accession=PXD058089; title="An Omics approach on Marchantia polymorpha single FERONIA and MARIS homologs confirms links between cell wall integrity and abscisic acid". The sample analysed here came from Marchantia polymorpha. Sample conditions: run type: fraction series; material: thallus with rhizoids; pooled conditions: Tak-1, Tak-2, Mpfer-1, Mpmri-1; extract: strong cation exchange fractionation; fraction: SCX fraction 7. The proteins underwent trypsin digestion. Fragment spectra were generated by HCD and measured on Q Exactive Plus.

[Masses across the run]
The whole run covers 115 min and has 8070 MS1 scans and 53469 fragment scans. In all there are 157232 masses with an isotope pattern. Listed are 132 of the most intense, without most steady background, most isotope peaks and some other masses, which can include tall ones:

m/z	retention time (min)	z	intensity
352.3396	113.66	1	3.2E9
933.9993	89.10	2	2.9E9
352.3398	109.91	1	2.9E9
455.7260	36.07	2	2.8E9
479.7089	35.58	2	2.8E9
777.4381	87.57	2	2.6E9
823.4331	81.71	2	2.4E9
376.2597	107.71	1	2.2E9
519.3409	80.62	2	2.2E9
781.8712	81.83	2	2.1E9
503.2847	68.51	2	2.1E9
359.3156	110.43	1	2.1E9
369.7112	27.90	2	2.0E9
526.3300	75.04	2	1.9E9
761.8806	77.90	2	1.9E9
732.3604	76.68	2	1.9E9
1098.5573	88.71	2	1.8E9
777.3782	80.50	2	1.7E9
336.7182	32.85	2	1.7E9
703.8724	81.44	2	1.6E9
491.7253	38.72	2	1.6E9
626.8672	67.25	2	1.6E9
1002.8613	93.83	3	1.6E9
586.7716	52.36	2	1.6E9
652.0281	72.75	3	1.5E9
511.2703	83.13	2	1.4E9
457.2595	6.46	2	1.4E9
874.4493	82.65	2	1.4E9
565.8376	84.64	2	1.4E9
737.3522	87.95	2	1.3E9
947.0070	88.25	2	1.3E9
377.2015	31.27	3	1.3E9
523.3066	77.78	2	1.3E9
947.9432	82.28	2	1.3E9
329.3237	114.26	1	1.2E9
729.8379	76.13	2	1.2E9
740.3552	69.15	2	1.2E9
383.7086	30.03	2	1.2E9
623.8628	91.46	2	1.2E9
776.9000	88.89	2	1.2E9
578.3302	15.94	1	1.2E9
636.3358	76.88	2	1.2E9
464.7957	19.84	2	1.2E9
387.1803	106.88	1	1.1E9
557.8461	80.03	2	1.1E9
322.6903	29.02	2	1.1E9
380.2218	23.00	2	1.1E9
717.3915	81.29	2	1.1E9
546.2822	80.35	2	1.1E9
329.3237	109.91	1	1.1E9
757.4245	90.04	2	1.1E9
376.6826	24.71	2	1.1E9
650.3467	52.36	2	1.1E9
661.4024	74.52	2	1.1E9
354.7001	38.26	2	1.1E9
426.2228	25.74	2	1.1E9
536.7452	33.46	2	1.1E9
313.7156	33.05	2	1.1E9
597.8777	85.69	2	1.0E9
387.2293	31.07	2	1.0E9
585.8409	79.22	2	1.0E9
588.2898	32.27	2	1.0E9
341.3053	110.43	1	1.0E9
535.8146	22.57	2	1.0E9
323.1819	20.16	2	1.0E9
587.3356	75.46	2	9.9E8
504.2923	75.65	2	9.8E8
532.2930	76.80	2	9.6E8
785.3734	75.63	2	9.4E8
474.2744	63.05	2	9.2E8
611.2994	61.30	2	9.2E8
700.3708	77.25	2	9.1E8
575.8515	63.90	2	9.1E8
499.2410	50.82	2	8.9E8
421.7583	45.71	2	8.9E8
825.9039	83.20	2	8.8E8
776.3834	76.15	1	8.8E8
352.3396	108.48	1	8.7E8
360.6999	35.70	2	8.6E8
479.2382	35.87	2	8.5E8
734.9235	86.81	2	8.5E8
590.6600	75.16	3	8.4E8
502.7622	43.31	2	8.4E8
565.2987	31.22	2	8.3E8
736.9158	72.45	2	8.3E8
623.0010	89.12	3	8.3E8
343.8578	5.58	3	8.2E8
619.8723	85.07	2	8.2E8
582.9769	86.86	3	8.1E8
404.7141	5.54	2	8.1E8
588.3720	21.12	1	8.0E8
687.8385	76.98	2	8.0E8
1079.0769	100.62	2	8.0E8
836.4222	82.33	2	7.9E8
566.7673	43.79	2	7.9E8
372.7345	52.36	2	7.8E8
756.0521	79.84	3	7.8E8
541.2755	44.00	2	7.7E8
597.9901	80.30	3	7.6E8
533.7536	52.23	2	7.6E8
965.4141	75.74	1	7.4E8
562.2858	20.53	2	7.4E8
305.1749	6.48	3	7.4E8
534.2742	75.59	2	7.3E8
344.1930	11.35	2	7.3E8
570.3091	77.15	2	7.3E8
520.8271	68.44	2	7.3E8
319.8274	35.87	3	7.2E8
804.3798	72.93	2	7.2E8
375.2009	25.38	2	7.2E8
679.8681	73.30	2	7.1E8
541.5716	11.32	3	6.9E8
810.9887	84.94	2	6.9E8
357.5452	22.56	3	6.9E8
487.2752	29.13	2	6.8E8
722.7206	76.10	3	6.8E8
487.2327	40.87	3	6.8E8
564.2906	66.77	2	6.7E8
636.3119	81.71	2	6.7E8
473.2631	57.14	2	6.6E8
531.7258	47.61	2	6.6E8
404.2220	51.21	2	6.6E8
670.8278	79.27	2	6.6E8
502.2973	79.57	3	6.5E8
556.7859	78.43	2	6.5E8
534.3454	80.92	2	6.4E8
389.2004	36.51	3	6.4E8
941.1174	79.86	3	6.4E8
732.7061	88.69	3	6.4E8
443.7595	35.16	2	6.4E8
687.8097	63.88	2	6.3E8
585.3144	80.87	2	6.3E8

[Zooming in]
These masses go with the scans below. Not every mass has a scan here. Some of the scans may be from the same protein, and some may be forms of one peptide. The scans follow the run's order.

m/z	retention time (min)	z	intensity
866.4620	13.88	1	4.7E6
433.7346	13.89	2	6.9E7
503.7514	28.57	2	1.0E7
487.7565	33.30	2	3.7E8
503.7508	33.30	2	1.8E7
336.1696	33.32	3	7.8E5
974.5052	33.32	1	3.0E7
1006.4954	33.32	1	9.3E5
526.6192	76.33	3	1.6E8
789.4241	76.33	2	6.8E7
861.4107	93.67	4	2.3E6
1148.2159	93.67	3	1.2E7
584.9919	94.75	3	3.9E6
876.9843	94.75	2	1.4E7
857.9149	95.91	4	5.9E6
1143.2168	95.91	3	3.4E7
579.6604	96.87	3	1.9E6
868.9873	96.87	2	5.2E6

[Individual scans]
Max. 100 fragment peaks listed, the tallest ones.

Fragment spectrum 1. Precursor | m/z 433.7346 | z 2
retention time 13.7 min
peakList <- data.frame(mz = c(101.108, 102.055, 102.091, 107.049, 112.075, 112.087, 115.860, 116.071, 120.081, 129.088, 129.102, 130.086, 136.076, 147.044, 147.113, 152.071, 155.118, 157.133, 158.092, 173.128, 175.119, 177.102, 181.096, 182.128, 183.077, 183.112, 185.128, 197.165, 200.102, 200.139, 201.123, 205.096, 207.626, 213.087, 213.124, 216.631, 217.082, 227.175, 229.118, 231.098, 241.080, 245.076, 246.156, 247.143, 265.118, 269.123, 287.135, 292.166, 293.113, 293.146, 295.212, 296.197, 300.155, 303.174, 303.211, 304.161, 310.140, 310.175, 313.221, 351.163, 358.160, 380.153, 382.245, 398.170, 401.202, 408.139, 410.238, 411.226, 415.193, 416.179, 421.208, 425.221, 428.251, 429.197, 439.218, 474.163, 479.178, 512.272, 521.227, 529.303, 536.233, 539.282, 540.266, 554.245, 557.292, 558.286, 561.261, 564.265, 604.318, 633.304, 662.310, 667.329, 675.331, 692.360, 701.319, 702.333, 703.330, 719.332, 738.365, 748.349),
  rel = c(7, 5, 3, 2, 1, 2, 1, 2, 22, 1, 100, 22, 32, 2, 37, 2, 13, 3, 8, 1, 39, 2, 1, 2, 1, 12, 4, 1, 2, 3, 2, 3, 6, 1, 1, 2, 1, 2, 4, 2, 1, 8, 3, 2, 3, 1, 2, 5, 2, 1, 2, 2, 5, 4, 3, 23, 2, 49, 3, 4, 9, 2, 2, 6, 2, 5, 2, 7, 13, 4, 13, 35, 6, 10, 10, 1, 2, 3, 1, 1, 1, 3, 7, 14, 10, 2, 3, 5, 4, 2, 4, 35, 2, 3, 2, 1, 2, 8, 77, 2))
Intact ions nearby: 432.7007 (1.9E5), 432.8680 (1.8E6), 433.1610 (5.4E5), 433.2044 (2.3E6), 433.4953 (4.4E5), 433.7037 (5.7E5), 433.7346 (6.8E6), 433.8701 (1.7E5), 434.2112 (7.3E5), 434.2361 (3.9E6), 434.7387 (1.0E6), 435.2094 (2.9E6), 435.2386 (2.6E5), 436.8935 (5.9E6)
Suggested sequence: KALDEYK
Estimated probability: 0.99
From: 5-methyltetrahydropteroyltriglutamate--homocysteine S-methyltransferase (Mp_1g04570, A0AAF6ALH6)
Peak annotations: 101.108 a1 | 102.055 imm E | 129.102 y1-H2O | 130.086 y1-NH3 | 136.076 imm Y | 147.113 y1 | 157.133 AL-CO internal | 182.128 b2-H2O | 183.112 b2-NH3 | 185.128 AL internal | 200.139 b2 | 201.123 LD-CO internal | 217.082 DE-CO internal | 229.118 LD internal | 245.076 DE internal | 265.118 EY-CO internal | 292.166 y2-H2O | 293.113 EY internal | 293.146 y2-NH3 | 295.212 b3-H2O | 296.197 b3-NH3 | 300.155 ALD internal | 310.175 y2 | 313.221 b3 | 358.160 LDE internal | 408.139 DEY internal | 410.238 b4-H2O | 411.226 b4-NH3 | 421.208 y3-H2O | 425.221 precursor-NH3++ | 428.251 b4 | 429.197 ALDE internal | 439.218 y3 | 521.227 LDEY internal | 536.233 y4-H2O | 539.282 b5-H2O | 540.266 b5-NH3 | 554.245 y4 | 557.292 b5 | 667.329 y5 | 703.330 b6-NH3 | 738.365 y6

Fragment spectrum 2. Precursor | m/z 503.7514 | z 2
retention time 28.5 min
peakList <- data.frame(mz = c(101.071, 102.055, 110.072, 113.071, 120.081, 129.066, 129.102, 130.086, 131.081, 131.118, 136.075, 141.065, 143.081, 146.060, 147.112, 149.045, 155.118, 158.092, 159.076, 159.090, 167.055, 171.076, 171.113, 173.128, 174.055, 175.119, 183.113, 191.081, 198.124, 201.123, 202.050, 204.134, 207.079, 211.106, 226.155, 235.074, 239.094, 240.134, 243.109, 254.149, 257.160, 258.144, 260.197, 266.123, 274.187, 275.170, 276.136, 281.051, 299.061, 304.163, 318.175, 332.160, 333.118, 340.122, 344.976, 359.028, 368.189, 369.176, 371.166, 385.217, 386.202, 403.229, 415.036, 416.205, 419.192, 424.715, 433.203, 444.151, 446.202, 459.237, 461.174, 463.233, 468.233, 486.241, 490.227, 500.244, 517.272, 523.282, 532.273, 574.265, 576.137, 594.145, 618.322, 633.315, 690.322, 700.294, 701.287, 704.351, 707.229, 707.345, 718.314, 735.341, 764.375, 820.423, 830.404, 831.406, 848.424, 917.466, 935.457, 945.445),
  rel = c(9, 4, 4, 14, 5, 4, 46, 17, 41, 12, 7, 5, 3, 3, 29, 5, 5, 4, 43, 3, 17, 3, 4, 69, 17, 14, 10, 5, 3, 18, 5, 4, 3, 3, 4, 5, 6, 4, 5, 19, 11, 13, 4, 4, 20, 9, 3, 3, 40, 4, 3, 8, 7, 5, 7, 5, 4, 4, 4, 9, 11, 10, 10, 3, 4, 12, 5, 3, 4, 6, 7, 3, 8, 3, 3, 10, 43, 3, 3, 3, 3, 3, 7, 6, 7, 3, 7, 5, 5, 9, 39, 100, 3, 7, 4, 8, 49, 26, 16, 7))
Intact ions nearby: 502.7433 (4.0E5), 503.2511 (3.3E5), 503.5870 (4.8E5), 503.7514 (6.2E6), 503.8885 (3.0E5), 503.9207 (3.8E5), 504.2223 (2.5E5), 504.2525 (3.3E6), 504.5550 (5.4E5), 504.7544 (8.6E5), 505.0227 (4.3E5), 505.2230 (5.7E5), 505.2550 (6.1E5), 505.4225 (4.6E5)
Suggested sequence: ASIW[+31.9898]NQQK
Estimated probability: 0.90
From: 5-methyltetrahydropteroyltriglutamate--homocysteine S-methyltransferase (Mp_1g04570, A0AAF6ALH6)
Peak annotations: 101.071 imm Q | 129.102 y1-H2O | 130.086 y1-NH3 | 131.081 a2 | 141.065 b2-H2O | 147.112 y1 | 159.076 b2 | 159.090 imm W | 173.128 SI-CO internal | 183.113 SI-H2O internal | 201.123 SI internal | 243.109 NQ internal | 254.149 b3-H2O | 257.160 y2-H2O | 258.144 y2-NH3 | 275.170 y2 | 304.163 IW[+31.9898]-CO internal | 332.160 IW[+31.9898] internal | 333.118 W[+31.9898]N internal | 371.166 NQQ internal | 385.217 y3-H2O | 386.202 y3-NH3 | 403.229 y3 | 416.205 y6-NH3++ | 419.192 SIW[+31.9898] internal | 424.715 y6++ | 446.202 IW[+31.9898]N internal | 461.174 W[+31.9898]NQ internal | 468.233 y7++ | 490.227 b4 | 500.244 y4-NH3 | 517.272 y4 | 574.265 IW[+31.9898]NQ internal | 718.314 y5-NH3 | 735.341 y5 | 831.406 y6-NH3 | 848.424 y6 | 935.457 y7

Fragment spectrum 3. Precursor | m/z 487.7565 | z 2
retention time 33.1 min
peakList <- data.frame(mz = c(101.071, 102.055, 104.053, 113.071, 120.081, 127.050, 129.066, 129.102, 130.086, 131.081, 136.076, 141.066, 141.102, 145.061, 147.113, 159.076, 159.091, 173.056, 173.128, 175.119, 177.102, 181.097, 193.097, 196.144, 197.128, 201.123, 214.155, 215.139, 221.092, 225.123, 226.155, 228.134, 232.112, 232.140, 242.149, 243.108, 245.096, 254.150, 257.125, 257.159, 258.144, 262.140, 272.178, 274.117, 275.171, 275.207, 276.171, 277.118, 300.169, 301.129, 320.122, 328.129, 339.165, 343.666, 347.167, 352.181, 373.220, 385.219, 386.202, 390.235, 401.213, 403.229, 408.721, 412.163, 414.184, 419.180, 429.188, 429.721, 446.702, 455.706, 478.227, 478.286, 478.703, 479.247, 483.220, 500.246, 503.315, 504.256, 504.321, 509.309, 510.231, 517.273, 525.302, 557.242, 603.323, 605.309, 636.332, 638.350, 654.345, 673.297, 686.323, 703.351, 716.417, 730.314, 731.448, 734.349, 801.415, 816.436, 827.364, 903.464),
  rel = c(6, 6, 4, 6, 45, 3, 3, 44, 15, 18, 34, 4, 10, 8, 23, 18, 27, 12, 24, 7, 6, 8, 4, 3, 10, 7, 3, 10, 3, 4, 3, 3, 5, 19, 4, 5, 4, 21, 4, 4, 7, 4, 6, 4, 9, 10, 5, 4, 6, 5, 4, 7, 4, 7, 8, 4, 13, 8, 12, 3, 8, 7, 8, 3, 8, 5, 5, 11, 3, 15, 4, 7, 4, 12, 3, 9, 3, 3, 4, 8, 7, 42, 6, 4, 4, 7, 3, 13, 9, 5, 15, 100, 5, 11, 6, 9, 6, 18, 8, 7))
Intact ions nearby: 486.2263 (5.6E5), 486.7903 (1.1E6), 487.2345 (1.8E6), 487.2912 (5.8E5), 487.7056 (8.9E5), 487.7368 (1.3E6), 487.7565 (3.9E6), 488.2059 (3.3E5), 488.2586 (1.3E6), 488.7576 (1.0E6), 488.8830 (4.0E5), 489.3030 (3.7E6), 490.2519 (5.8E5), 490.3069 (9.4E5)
Compared with scan 2, the neutral mass is about 31.99 Da lighter. The peaks in common include scan 2's b2, y1, y2, y3 and y4. Shifted by that mass, divided by the ion's charge: scan 2's y5 to 703.351, y6 to 816.436, y6++ to 408.721, y7 to 903.464.
Suggested sequence: ASIWNQQK
Estimated probability: 0.99
From: 5-methyltetrahydropteroyltriglutamate--homocysteine S-methyltransferase (Mp_1g04570, A0AAF6ALH6)
Peak annotations: 101.071 imm Q | 129.102 y1-H2O | 130.086 y1-NH3 | 131.081 a2 | 141.066 b2-H2O | 147.113 y1 | 159.076 b2 | 159.091 imm W | 254.150 b3-H2O | 257.159 y2-H2O | 258.144 y2-NH3 | 275.171 y2 | 343.666 y5-NH3++ | 352.181 y5++ | 385.219 y3-H2O | 386.202 y3-NH3 | 403.229 y3 | 408.721 y6++ | 429.188 WNQ internal | 479.247 precursor-NH3++ | 500.246 y4-NH3 | 517.273 y4 | 686.323 y5-NH3 | 703.351 y5 | 816.436 y6 | 903.464 y7

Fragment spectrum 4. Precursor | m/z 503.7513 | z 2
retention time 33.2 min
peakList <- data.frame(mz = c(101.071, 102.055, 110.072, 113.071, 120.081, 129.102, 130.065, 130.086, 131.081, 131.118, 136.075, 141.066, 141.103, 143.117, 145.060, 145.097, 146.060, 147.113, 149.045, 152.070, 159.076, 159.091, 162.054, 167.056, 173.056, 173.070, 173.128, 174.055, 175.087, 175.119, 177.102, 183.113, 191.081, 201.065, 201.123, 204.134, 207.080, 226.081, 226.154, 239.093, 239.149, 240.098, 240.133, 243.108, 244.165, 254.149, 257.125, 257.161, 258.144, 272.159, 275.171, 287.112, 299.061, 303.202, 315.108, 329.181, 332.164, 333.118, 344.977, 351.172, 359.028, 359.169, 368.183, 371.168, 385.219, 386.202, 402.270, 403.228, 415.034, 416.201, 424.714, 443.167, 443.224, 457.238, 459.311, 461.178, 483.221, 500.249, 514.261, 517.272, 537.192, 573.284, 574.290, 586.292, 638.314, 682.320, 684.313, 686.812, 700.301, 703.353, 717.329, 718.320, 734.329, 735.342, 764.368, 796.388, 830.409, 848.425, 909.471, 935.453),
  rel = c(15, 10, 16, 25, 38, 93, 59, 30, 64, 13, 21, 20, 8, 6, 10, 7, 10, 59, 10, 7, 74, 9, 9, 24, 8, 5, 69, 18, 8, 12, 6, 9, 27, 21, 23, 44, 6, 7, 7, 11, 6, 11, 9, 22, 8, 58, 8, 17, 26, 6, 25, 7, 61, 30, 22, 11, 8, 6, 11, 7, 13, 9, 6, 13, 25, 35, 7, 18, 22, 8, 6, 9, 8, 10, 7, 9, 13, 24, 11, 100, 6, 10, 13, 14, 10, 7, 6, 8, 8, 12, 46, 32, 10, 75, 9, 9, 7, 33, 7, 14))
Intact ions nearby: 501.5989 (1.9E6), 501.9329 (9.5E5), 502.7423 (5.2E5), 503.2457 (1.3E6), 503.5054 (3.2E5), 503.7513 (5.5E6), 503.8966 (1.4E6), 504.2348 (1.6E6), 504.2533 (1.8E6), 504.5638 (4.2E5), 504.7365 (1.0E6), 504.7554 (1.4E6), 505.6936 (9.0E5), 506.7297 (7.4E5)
The same precursor as scan 2, but 5 min later. The peaks in common include that scan's y1, y2, y3, y4, y5, y6, y6++ and y7.
Suggested sequence: ASIW[+31.9898]NQQK
Estimated probability: 0.90
From: 5-methyltetrahydropteroyltriglutamate--homocysteine S-methyltransferase (Mp_1g04570, A0AAF6ALH6)
Peak annotations: 101.071 imm Q | 129.102 y1-H2O | 130.086 y1-NH3 | 131.081 a2 | 141.066 b2-H2O | 147.113 y1 | 159.076 b2 | 159.091 imm W | 244.165 a3 | 254.149 b3-H2O | 257.161 y2-H2O | 258.144 y2-NH3 | 272.159 b3 | 275.171 y2 | 371.168 NQQ internal | 385.219 y3-H2O | 386.202 y3-NH3 | 403.228 y3 | 416.201 y6-NH3++ | 424.714 y6++ | 461.178 W[+31.9898]NQ internal | 500.249 y4-NH3 | 517.272 y4 | 718.320 y5-NH3 | 735.342 y5 | 848.425 y6 | 935.453 y7

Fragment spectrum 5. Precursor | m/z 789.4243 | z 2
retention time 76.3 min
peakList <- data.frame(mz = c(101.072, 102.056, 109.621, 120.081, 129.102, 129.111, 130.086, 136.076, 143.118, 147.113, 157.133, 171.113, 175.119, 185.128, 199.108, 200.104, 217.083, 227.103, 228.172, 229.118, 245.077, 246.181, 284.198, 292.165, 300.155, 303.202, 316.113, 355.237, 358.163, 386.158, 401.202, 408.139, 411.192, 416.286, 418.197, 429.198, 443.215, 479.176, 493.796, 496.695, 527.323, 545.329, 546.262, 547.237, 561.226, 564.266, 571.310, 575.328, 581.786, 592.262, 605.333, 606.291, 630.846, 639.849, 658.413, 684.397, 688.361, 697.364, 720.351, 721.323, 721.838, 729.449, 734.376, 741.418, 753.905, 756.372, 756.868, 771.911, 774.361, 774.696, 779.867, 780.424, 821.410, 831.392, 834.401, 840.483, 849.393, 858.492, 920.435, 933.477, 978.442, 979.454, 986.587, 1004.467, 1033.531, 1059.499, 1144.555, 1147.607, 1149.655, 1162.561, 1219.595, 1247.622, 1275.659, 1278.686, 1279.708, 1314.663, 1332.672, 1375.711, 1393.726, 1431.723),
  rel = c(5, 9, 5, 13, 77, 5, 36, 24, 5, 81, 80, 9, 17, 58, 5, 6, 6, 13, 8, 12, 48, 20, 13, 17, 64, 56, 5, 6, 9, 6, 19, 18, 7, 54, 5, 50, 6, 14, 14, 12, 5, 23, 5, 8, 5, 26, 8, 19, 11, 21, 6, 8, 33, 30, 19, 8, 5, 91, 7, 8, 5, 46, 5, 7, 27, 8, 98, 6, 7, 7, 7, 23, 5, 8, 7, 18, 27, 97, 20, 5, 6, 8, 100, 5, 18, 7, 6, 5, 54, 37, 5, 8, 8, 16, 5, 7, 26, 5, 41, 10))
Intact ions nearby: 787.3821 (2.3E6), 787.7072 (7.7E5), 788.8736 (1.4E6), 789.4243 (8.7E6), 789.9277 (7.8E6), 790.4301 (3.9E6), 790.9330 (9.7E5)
Suggested sequence: ALDEYKEALELGVK
Estimated probability: 0.99
From: 5-methyltetrahydropteroyltriglutamate--homocysteine S-methyltransferase (Mp_1g04570, A0AAF6ALH6)
Peak annotations: 102.056 imm E | 129.102 y1-H2O | 130.086 y1-NH3 | 136.076 imm Y | 143.118 LG-CO internal | 147.113 y1 | 157.133 a2 | 171.113 LG internal | 185.128 b2 | 217.083 DE-CO internal | 228.172 y2-H2O | 229.118 LD internal | 245.077 DE internal | 246.181 y2 | 292.165 YK internal | 300.155 b3 | 303.202 y3 | 358.163 LDE internal | 401.202 a4 | 408.139 DEY internal | 416.286 y4 | 429.198 b4 | 443.215 EALE internal | 493.796 y9++ | 527.323 y5-H2O | 545.329 y5 | 564.266 a5 | 575.328 y10++ | 581.786 b10++ | 592.262 b5 | 630.846 y11-H2O++ | 639.849 y11++ | 658.413 y6 | 688.361 y12-H2O++ | 697.364 y12++ | 720.351 b6 | 729.449 y7 | 753.905 y13++ | 780.424 precursor-H2O++ | 831.392 b7-H2O | 840.483 y8-H2O | 849.393 b7 | 858.492 y8 | 920.435 b8 | 986.587 y9 | 1144.555 b10-H2O | 1149.655 y10 | 1162.561 b10 | 1278.686 y11 | 1314.663 b12-H2O | 1332.672 b12 | 1375.711 y12-H2O | 1393.726 y12 | 1431.723 b13

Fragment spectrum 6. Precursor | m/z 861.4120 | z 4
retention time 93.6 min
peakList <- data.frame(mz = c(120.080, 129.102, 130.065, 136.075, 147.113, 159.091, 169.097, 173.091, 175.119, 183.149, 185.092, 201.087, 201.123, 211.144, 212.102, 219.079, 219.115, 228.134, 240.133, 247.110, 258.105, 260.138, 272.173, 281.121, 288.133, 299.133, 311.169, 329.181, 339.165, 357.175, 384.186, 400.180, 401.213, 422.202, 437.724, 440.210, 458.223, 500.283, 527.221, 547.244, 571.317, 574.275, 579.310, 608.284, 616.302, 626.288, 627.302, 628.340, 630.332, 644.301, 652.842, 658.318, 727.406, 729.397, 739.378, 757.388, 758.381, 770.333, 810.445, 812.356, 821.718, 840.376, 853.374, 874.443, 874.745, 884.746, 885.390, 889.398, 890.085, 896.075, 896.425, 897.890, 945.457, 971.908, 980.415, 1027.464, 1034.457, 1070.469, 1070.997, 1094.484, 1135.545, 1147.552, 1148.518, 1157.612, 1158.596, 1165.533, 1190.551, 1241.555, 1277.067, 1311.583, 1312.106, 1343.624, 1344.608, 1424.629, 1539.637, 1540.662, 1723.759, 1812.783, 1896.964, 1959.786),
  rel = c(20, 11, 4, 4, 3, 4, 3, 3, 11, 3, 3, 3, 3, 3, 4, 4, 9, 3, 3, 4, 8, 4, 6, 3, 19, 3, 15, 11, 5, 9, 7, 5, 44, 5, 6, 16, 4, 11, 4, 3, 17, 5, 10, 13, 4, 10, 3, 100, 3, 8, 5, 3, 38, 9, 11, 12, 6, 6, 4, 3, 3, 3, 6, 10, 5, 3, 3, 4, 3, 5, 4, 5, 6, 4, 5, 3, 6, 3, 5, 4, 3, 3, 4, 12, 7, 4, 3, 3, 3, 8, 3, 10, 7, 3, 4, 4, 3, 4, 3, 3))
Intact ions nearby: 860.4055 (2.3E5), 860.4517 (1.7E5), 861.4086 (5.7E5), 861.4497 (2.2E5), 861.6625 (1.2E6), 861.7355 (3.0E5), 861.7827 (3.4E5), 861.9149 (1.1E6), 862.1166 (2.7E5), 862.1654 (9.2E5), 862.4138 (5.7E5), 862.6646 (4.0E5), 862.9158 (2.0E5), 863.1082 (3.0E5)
Suggested sequence: EAGVTWIPSNTFSYYDHVLDTTAM[+15.9949]VGAVPER
Estimated probability: 0.99
From: 5-methyltetrahydropteroyltriglutamate--homocysteine S-methyltransferase (Mp_1g04570, A0AAF6ALH6)
Peak annotations: 120.080 imm F | 136.075 imm Y | 159.091 imm W | 173.091 a2 | 175.119 y1 | 183.149 IP-CO internal | 185.092 PS internal | 201.087 b2 | 201.123 VT internal | 211.144 IP internal | 219.079 AM[+15.9949] internal | 219.115 M[+15.9949]V-CO internal | 228.134 AGV internal | 247.110 M[+15.9949]V internal | 258.105 b3 | 260.138 TW-CO internal | 281.121 PSN-H2O internal | 288.133 TW internal | 299.133 PSN internal | 329.181 a4 | 339.165 b4-H2O | 357.175 b4 | 384.186 y3-NH3 | 400.180 PSNT internal | 401.213 y3 | 437.724 y8++ | 440.210 b5-H2O | 458.223 b5 | 500.283 y4 | 571.317 y5 | 616.302 a6 | 626.288 b6-H2O | 628.340 y6 | 644.301 b6 | 727.406 y7 | 739.378 b7-H2O | 757.388 b7 | 810.445 y8-CH4SO | 874.443 y8 | 896.075 y24+++ | 945.457 y17++ | 1148.518 b20++ | 1190.551 b21-NH3++ | 1343.624 y24++

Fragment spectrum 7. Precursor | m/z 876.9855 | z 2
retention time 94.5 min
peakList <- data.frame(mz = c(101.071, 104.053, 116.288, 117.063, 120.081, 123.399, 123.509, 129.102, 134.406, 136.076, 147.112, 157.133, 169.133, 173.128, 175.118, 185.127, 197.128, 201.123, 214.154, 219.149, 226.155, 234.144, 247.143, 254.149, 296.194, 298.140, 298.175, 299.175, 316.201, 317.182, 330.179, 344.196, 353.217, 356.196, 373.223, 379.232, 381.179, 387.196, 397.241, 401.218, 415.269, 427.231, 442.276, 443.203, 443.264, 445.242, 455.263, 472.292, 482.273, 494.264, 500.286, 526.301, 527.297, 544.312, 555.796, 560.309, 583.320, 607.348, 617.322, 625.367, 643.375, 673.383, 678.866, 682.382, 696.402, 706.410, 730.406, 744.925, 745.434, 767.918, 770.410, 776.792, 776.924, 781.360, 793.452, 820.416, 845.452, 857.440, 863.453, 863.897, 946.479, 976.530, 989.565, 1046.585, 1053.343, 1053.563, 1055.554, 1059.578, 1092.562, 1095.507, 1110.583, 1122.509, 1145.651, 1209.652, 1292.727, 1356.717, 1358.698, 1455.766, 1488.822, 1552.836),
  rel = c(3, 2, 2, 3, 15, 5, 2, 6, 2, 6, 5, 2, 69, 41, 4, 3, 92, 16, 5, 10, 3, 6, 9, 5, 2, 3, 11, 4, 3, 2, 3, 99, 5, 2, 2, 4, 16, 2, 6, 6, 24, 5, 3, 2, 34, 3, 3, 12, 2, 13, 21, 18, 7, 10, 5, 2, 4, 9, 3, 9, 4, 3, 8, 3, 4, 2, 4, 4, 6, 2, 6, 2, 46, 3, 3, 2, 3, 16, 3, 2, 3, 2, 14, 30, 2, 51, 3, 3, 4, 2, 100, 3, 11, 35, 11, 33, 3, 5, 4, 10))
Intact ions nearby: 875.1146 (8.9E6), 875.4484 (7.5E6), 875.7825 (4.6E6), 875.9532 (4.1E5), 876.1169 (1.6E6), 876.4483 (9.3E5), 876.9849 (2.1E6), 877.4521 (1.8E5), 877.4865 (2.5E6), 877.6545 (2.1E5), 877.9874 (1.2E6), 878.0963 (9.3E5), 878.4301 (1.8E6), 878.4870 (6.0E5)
Suggested sequence: TVPVFVGPVSYLIM[+15.9949]SK
Estimated probability: 0.99
From: 5-methyltetrahydropteroyltriglutamate--homocysteine S-methyltransferase (Mp_1g04570, A0AAF6ALH6)
Peak annotations: 104.053 imm M | 120.081 imm F | 129.102 y1-H2O | 136.076 imm Y | 147.112 y1 | 169.133 VP-CO internal | 173.128 a2 | 197.128 VP internal | 201.123 b2 | 219.149 VF-CO internal | 234.144 y2 | 247.143 VF internal | 254.149 VGP internal | 296.194 VPV internal | 298.175 b3 | 317.182 y3-CH4SO | 344.196 PVF internal | 353.217 VGPV internal | 379.232 b4-H2O | 381.179 y3 | 397.241 b4 | 401.218 FVGP internal | 443.264 VPVF internal | 494.264 y4 | 500.286 PVFVG internal | 526.301 b5-H2O | 544.312 b5 | 555.796 y10++ | 560.309 PVSYL internal | 607.348 y5 | 625.367 b6-H2O | 643.375 b6 | 678.866 y12++ | 706.410 y6-CH4SO | 744.925 y14-CH4SO++ | 767.918 y14-H2O++ | 770.410 y6 | 776.924 y14++ | 857.440 y7 | 989.565 y9-CH4SO | 1046.585 y10-CH4SO | 1053.563 y9 | 1110.583 y10 | 1145.651 y11-CH4SO | 1209.652 y11 | 1292.727 y12-CH4SO | 1356.717 y12 | 1552.836 y14

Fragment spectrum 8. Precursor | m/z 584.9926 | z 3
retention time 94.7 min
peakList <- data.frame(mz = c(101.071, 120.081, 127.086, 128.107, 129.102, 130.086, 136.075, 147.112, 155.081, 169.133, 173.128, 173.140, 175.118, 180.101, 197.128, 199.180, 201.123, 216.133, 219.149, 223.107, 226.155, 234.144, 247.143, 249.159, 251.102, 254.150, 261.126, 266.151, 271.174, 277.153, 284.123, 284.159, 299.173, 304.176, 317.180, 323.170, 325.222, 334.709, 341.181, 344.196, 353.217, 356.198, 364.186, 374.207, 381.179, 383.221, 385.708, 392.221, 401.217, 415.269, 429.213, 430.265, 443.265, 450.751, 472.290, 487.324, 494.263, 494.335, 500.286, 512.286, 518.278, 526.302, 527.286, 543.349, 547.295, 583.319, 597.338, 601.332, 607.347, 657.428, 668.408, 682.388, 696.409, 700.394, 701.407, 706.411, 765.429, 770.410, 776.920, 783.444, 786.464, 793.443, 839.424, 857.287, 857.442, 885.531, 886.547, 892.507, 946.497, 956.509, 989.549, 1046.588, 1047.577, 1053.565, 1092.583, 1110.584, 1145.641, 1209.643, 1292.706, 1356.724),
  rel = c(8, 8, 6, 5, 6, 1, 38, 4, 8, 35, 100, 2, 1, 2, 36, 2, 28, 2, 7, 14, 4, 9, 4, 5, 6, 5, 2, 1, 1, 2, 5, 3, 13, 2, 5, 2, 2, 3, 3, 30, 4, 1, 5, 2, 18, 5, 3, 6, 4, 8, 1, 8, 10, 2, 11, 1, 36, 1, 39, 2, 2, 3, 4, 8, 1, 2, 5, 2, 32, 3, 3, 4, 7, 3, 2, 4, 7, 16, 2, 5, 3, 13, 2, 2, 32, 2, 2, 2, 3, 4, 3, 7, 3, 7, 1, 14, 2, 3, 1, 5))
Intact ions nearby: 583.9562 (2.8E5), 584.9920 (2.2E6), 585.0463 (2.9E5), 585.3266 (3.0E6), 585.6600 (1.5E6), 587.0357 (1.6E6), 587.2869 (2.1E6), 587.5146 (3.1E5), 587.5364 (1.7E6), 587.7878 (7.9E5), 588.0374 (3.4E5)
The same neutral mass as scan 7, in a different charge state and at about the same time. The peaks in common include scan 7's y5, y6, y7, y9, y10, y11, y12 and y14++.
Suggested sequence: TVPVFVGPVSYLIM[+15.9949]SK
Estimated probability: 0.99
From: 5-methyltetrahydropteroyltriglutamate--homocysteine S-methyltransferase (Mp_1g04570, A0AAF6ALH6)
Peak annotations: 120.081 imm F | 127.086 GP-CO internal | 129.102 y1-H2O | 130.086 y1-NH3 | 136.075 imm Y | 147.112 y1 | 155.081 GP internal | 169.133 VP-CO internal | 173.128 a2 | 197.128 VP internal | 201.123 b2 | 216.133 y2-H2O | 219.149 VF-CO internal | 223.107 SY-CO internal | 234.144 y2 | 247.143 VF internal | 249.159 YL-CO internal | 251.102 SY internal | 254.150 VGP internal | 261.126 IM[+15.9949] internal | 266.151 PVS-H2O internal | 277.153 YL internal | 284.159 PVS internal | 304.176 y5++ | 317.180 y3-CH4SO | 341.181 GPVS internal | 344.196 PVF internal | 353.217 VGPV internal | 364.186 SYL internal | 374.207 LIM[+15.9949] internal | 381.179 y3 | 385.708 y6++ | 401.217 FVGP internal | 430.265 y4-CH4SO | 443.265 VPVF internal | 494.263 y4 | 500.286 PVFVG internal | 518.278 y9-H2O++ | 526.302 b5-H2O | 527.286 y9++ | 543.349 y5-CH4SO | 597.338 PVFVGP internal | 607.347 y5 | 682.388 b7-H2O | 700.394 b7 | 706.411 y6-CH4SO | 770.410 y6 | 776.920 y14++ | 793.443 y7-CH4SO | 839.424 y7-H2O | 857.442 y7 | 892.507 y8-CH4SO | 956.509 y8 | 1046.588 y10-CH4SO | 1053.565 y9 | 1092.583 y10-H2O | 1110.584 y10 | 1209.643 y11 | 1356.724 y12

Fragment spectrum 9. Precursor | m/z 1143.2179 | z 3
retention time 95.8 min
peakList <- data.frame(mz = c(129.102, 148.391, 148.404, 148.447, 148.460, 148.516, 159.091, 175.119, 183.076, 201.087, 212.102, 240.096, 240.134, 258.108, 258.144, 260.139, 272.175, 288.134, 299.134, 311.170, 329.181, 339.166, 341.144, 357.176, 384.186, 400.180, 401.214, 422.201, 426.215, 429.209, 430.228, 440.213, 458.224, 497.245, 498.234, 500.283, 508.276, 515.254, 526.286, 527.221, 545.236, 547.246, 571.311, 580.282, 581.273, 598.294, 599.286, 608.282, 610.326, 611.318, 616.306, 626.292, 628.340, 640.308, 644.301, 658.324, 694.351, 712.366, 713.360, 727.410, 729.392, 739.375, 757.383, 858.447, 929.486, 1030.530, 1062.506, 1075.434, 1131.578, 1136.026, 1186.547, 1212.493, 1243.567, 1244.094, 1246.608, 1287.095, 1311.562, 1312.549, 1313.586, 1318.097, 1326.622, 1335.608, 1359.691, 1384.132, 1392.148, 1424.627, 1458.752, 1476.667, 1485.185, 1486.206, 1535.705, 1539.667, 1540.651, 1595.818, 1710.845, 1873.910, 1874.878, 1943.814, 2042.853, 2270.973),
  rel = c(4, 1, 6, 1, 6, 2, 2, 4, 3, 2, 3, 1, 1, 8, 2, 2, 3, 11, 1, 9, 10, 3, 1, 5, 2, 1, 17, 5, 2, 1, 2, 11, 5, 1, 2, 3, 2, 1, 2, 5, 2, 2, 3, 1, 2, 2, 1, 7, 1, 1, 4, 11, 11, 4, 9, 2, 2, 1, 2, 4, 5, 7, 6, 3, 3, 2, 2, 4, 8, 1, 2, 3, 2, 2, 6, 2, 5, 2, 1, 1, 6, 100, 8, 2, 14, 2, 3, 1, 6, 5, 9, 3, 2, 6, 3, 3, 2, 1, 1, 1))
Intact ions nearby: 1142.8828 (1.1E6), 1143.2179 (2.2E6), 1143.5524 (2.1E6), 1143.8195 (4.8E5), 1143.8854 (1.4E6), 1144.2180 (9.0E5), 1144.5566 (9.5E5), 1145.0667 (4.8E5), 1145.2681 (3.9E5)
Suggested sequence: EAGVTWIPSNTFSYYDHVLDTTAMVGAVPER isolated at M+1
Estimated probability: 0.99
From: 5-methyltetrahydropteroyltriglutamate--homocysteine S-methyltransferase (Mp_1g04570, A0AAF6ALH6)
Peak annotations: 159.091 imm W | 175.119 y1 | 183.076 b2-H2O | 201.087 b2 | 240.096 b3-H2O | 240.134 GVT-H2O internal | 258.108 b3 | 258.144 GVT internal | 260.139 TW-CO internal | 288.134 TW internal | 299.134 PSN internal | 329.181 a4 | 339.166 b4-H2O | 357.176 b4 | 384.186 y3-NH3 | 400.180 PSNT internal | 401.214 y3 | 430.228 a5 | 440.213 b5-H2O | 458.224 b5 | 500.283 y4 | 547.246 PSNTF internal | 571.311 y5 | 610.326 y6-H2O | 611.318 y6-NH3 | 616.306 a6 | 626.292 b6-H2O | 628.340 y6 | 644.301 b6 | 727.410 y7 | 729.392 a7 | 739.375 b7-H2O | 757.383 b7 | 858.447 y8 | 929.486 y9 | 1030.530 y10 | 1062.506 y19++ | 1131.578 y11 | 1136.026 y20++ | 1186.547 y21++ | 1243.567 y22++ | 1246.608 y12 | 1287.095 y23++ | 1326.622 y24-H2O++ | 1335.608 y24++ | 1359.691 y13 | 1392.148 y25++ | 1458.752 y14 | 1485.185 y26++ | 1595.818 y15 | 1710.845 y16 | 1873.910 y17

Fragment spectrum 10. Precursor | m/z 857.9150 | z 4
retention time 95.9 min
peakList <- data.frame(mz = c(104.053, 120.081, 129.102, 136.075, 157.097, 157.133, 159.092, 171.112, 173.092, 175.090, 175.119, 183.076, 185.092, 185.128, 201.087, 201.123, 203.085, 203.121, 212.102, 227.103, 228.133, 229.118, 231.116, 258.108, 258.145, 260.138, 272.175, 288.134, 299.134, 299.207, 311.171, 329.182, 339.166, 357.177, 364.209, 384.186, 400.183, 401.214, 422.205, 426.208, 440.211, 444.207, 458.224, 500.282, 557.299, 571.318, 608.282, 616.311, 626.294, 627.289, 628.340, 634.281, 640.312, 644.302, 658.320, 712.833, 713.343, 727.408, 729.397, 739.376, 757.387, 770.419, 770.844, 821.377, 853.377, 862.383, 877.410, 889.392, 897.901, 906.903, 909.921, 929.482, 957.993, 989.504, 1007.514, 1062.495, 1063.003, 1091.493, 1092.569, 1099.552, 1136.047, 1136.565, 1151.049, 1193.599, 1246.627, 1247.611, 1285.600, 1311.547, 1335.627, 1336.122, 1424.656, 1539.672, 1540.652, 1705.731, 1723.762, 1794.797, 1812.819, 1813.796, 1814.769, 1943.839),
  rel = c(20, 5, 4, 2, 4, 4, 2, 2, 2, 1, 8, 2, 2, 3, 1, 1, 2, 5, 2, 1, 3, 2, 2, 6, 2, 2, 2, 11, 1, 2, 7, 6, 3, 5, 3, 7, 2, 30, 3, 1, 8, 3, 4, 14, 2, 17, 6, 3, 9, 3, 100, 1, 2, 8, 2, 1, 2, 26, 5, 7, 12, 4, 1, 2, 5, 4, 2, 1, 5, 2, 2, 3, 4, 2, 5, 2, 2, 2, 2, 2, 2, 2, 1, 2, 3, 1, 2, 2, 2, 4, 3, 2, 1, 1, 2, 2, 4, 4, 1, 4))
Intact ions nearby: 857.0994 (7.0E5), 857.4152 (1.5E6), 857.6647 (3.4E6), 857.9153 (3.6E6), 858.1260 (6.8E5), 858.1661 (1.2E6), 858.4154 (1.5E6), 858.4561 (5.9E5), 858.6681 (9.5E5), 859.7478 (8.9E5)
Suggested sequence: EAGVTWIPSNTFSYYDHVLDTTAMVGAVPER isolated at M+2
Estimated probability: 0.95
From: 5-methyltetrahydropteroyltriglutamate--homocysteine S-methyltransferase (Mp_1g04570, A0AAF6ALH6)
Peak annotations: 104.053 imm M | 120.081 imm F | 129.102 GV-CO internal | 136.075 imm Y | 157.097 GV internal | 159.092 imm W | 171.112 AV internal | 173.092 a2 | 175.090 AM-CO internal | 175.119 y1 | 183.076 b2-H2O | 185.092 PS internal | 201.087 b2 | 201.123 VT internal | 203.085 AM internal | 203.121 MV-CO internal | 227.103 PE internal | 228.133 AGV internal | 229.118 LD internal | 231.116 MV internal | 258.108 b3 | 258.145 GVT internal | 260.138 TW-CO internal | 288.134 TW internal | 299.134 PSN internal | 329.182 a4 | 339.166 b4-H2O | 357.177 b4 | 364.209 y7++ | 384.186 y3-NH3 | 400.183 PSNT internal | 401.214 y3 | 440.211 b5-H2O | 458.224 b5 | 500.282 y4 | 571.318 y5 | 616.311 a6 | 626.294 b6-H2O | 628.340 y6 | 634.281 PSNTFS internal | 644.302 b6 | 727.408 y7 | 729.397 a7 | 739.376 b7-H2O | 757.387 b7 | 929.482 y9 | 1136.047 y20++ | 1335.627 y24++ | 1336.122 y24++ 13C | 1813.796 b16-H2O

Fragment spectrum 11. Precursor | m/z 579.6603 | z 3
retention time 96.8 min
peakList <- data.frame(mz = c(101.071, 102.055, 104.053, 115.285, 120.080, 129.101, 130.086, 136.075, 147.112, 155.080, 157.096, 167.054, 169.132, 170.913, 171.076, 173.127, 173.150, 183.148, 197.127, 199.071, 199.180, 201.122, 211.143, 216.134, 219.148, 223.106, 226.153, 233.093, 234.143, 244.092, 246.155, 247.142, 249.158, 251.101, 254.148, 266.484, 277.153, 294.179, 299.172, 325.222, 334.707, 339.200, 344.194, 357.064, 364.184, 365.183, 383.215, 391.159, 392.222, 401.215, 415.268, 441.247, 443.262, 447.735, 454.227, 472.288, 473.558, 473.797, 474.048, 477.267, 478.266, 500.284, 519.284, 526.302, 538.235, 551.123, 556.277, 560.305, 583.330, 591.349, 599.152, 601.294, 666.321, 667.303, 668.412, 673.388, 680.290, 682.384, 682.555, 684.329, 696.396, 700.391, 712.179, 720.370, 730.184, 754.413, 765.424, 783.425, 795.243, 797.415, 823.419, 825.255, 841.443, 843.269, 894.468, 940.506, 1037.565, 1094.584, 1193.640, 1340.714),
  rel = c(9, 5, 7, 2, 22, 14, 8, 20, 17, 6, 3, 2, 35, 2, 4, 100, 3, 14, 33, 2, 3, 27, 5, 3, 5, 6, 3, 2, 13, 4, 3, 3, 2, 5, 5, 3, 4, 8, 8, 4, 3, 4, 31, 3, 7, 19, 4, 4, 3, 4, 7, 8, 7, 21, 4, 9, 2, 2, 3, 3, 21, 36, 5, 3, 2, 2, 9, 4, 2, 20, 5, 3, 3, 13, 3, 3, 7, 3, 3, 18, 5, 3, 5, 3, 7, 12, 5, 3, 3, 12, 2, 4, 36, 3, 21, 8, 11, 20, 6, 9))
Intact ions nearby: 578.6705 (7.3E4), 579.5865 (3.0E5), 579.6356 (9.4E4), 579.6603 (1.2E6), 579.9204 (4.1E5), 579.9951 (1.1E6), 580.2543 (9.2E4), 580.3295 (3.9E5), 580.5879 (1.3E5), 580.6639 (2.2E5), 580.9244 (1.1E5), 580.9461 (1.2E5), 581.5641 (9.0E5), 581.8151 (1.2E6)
Against scan 8, this peptide measures about 16.00 Da lighter. Shared peaks include scan 8's b2, b7, y1 and y2. Moved by the same mass: scan 8's y3 to 365.183, y4 to 478.266, y5 to 591.349, y6 to 754.413, y7 to 841.443.
Suggested sequence: TVPVFVGPVSYLIMSK
Estimated probability: 0.99
From: 5-methyltetrahydropteroyltriglutamate--homocysteine S-methyltransferase (Mp_1g04570, A0AAF6ALH6)
Peak annotations: 104.053 imm M | 120.080 imm F | 129.101 y1-H2O | 130.086 y1-NH3 | 136.075 imm Y | 147.112 y1 | 155.080 GP internal | 157.096 VG internal | 169.132 VP-CO internal | 173.127 a2 | 197.127 VP internal | 201.122 b2 | 216.134 y2-H2O | 219.148 VF-CO internal | 223.106 SY-CO internal | 233.093 SY-H2O internal | 234.143 y2 | 247.142 VF internal | 249.158 YL-CO internal | 251.101 SY internal | 254.148 VGP internal | 277.153 YL internal | 344.194 PVF internal | 364.184 SYL internal | 365.183 y3 | 401.215 FVGP internal | 443.262 VPVF internal | 477.267 SYLI internal | 478.266 y4 | 500.284 PVFVG internal | 519.284 y9++ | 526.302 b5-H2O | 560.305 PVSYL internal | 591.349 y5 | 673.388 PVSYLI internal | 682.384 b7-H2O | 700.391 b7 | 754.413 y6 | 841.443 y7 | 940.506 y8 | 1037.565 y9 | 1094.584 y10 | 1193.640 y11 | 1340.714 y12

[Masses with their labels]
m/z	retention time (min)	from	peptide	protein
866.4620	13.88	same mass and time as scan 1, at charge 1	KALDEYK	5-methyltetrahydropteroyltriglutamate--homocysteine S-methyltransferase (A0AAF6ALH6)
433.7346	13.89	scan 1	KALDEYK	5-methyltetrahydropteroyltriglutamate--homocysteine S-methyltransferase (A0AAF6ALH6)
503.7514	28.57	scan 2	ASIW[+31.9898]NQQK	5-methyltetrahydropteroyltriglutamate--homocysteine S-methyltransferase (A0AAF6ALH6)
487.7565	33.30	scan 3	ASIWNQQK	5-methyltetrahydropteroyltriglutamate--homocysteine S-methyltransferase (A0AAF6ALH6)
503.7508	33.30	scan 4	ASIW[+31.9898]NQQK	5-methyltetrahydropteroyltriglutamate--homocysteine S-methyltransferase (A0AAF6ALH6)
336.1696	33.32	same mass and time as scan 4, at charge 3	ASIW[+31.9898]NQQK	5-methyltetrahydropteroyltriglutamate--homocysteine S-methyltransferase (A0AAF6ALH6)
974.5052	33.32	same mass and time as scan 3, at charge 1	ASIWNQQK	5-methyltetrahydropteroyltriglutamate--homocysteine S-methyltransferase (A0AAF6ALH6)
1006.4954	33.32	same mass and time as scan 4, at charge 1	ASIW[+31.9898]NQQK	5-methyltetrahydropteroyltriglutamate--homocysteine S-methyltransferase (A0AAF6ALH6)
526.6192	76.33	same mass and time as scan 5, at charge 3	ALDEYKEALELGVK	5-methyltetrahydropteroyltriglutamate--homocysteine S-methyltransferase (A0AAF6ALH6)
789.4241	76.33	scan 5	ALDEYKEALELGVK	5-methyltetrahydropteroyltriglutamate--homocysteine S-methyltransferase (A0AAF6ALH6)
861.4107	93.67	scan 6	EAGVTWIPSNTFSYYDHVLDTTAM[+15.9949]VGAVPER	5-methyltetrahydropteroyltriglutamate--homocysteine S-methyltransferase (A0AAF6ALH6)
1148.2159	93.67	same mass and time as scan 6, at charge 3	EAGVTWIPSNTFSYYDHVLDTTAM[+15.9949]VGAVPER	5-methyltetrahydropteroyltriglutamate--homocysteine S-methyltransferase (A0AAF6ALH6)
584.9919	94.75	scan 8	TVPVFVGPVSYLIM[+15.9949]SK	5-methyltetrahydropteroyltriglutamate--homocysteine S-methyltransferase (A0AAF6ALH6)
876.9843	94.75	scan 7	TVPVFVGPVSYLIM[+15.9949]SK	5-methyltetrahydropteroyltriglutamate--homocysteine S-methyltransferase (A0AAF6ALH6)
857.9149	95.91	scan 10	EAGVTWIPSNTFSYYDHVLDTTAMVGAVPER isolated at M+2	5-methyltetrahydropteroyltriglutamate--homocysteine S-methyltransferase (A0AAF6ALH6)
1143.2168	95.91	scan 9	EAGVTWIPSNTFSYYDHVLDTTAMVGAVPER isolated at M+1	5-methyltetrahydropteroyltriglutamate--homocysteine S-methyltransferase (A0AAF6ALH6)
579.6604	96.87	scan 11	TVPVFVGPVSYLIMSK	5-methyltetrahydropteroyltriglutamate--homocysteine S-methyltransferase (A0AAF6ALH6)
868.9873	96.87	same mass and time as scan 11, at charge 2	TVPVFVGPVSYLIMSK	5-methyltetrahydropteroyltriglutamate--homocysteine S-methyltransferase (A0AAF6ALH6)

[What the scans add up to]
- Scans 1, 2, 3, 4, 5, 6, 7, 8, 9, 10 and 11: 5 peptides of 5-methyltetrahydropteroyltriglutamate--homocysteine S-methyltransferase (Mp_1g04570, A0AAF6ALH6). These scans cover residues 123-161 and 216-246 of its 845 residues.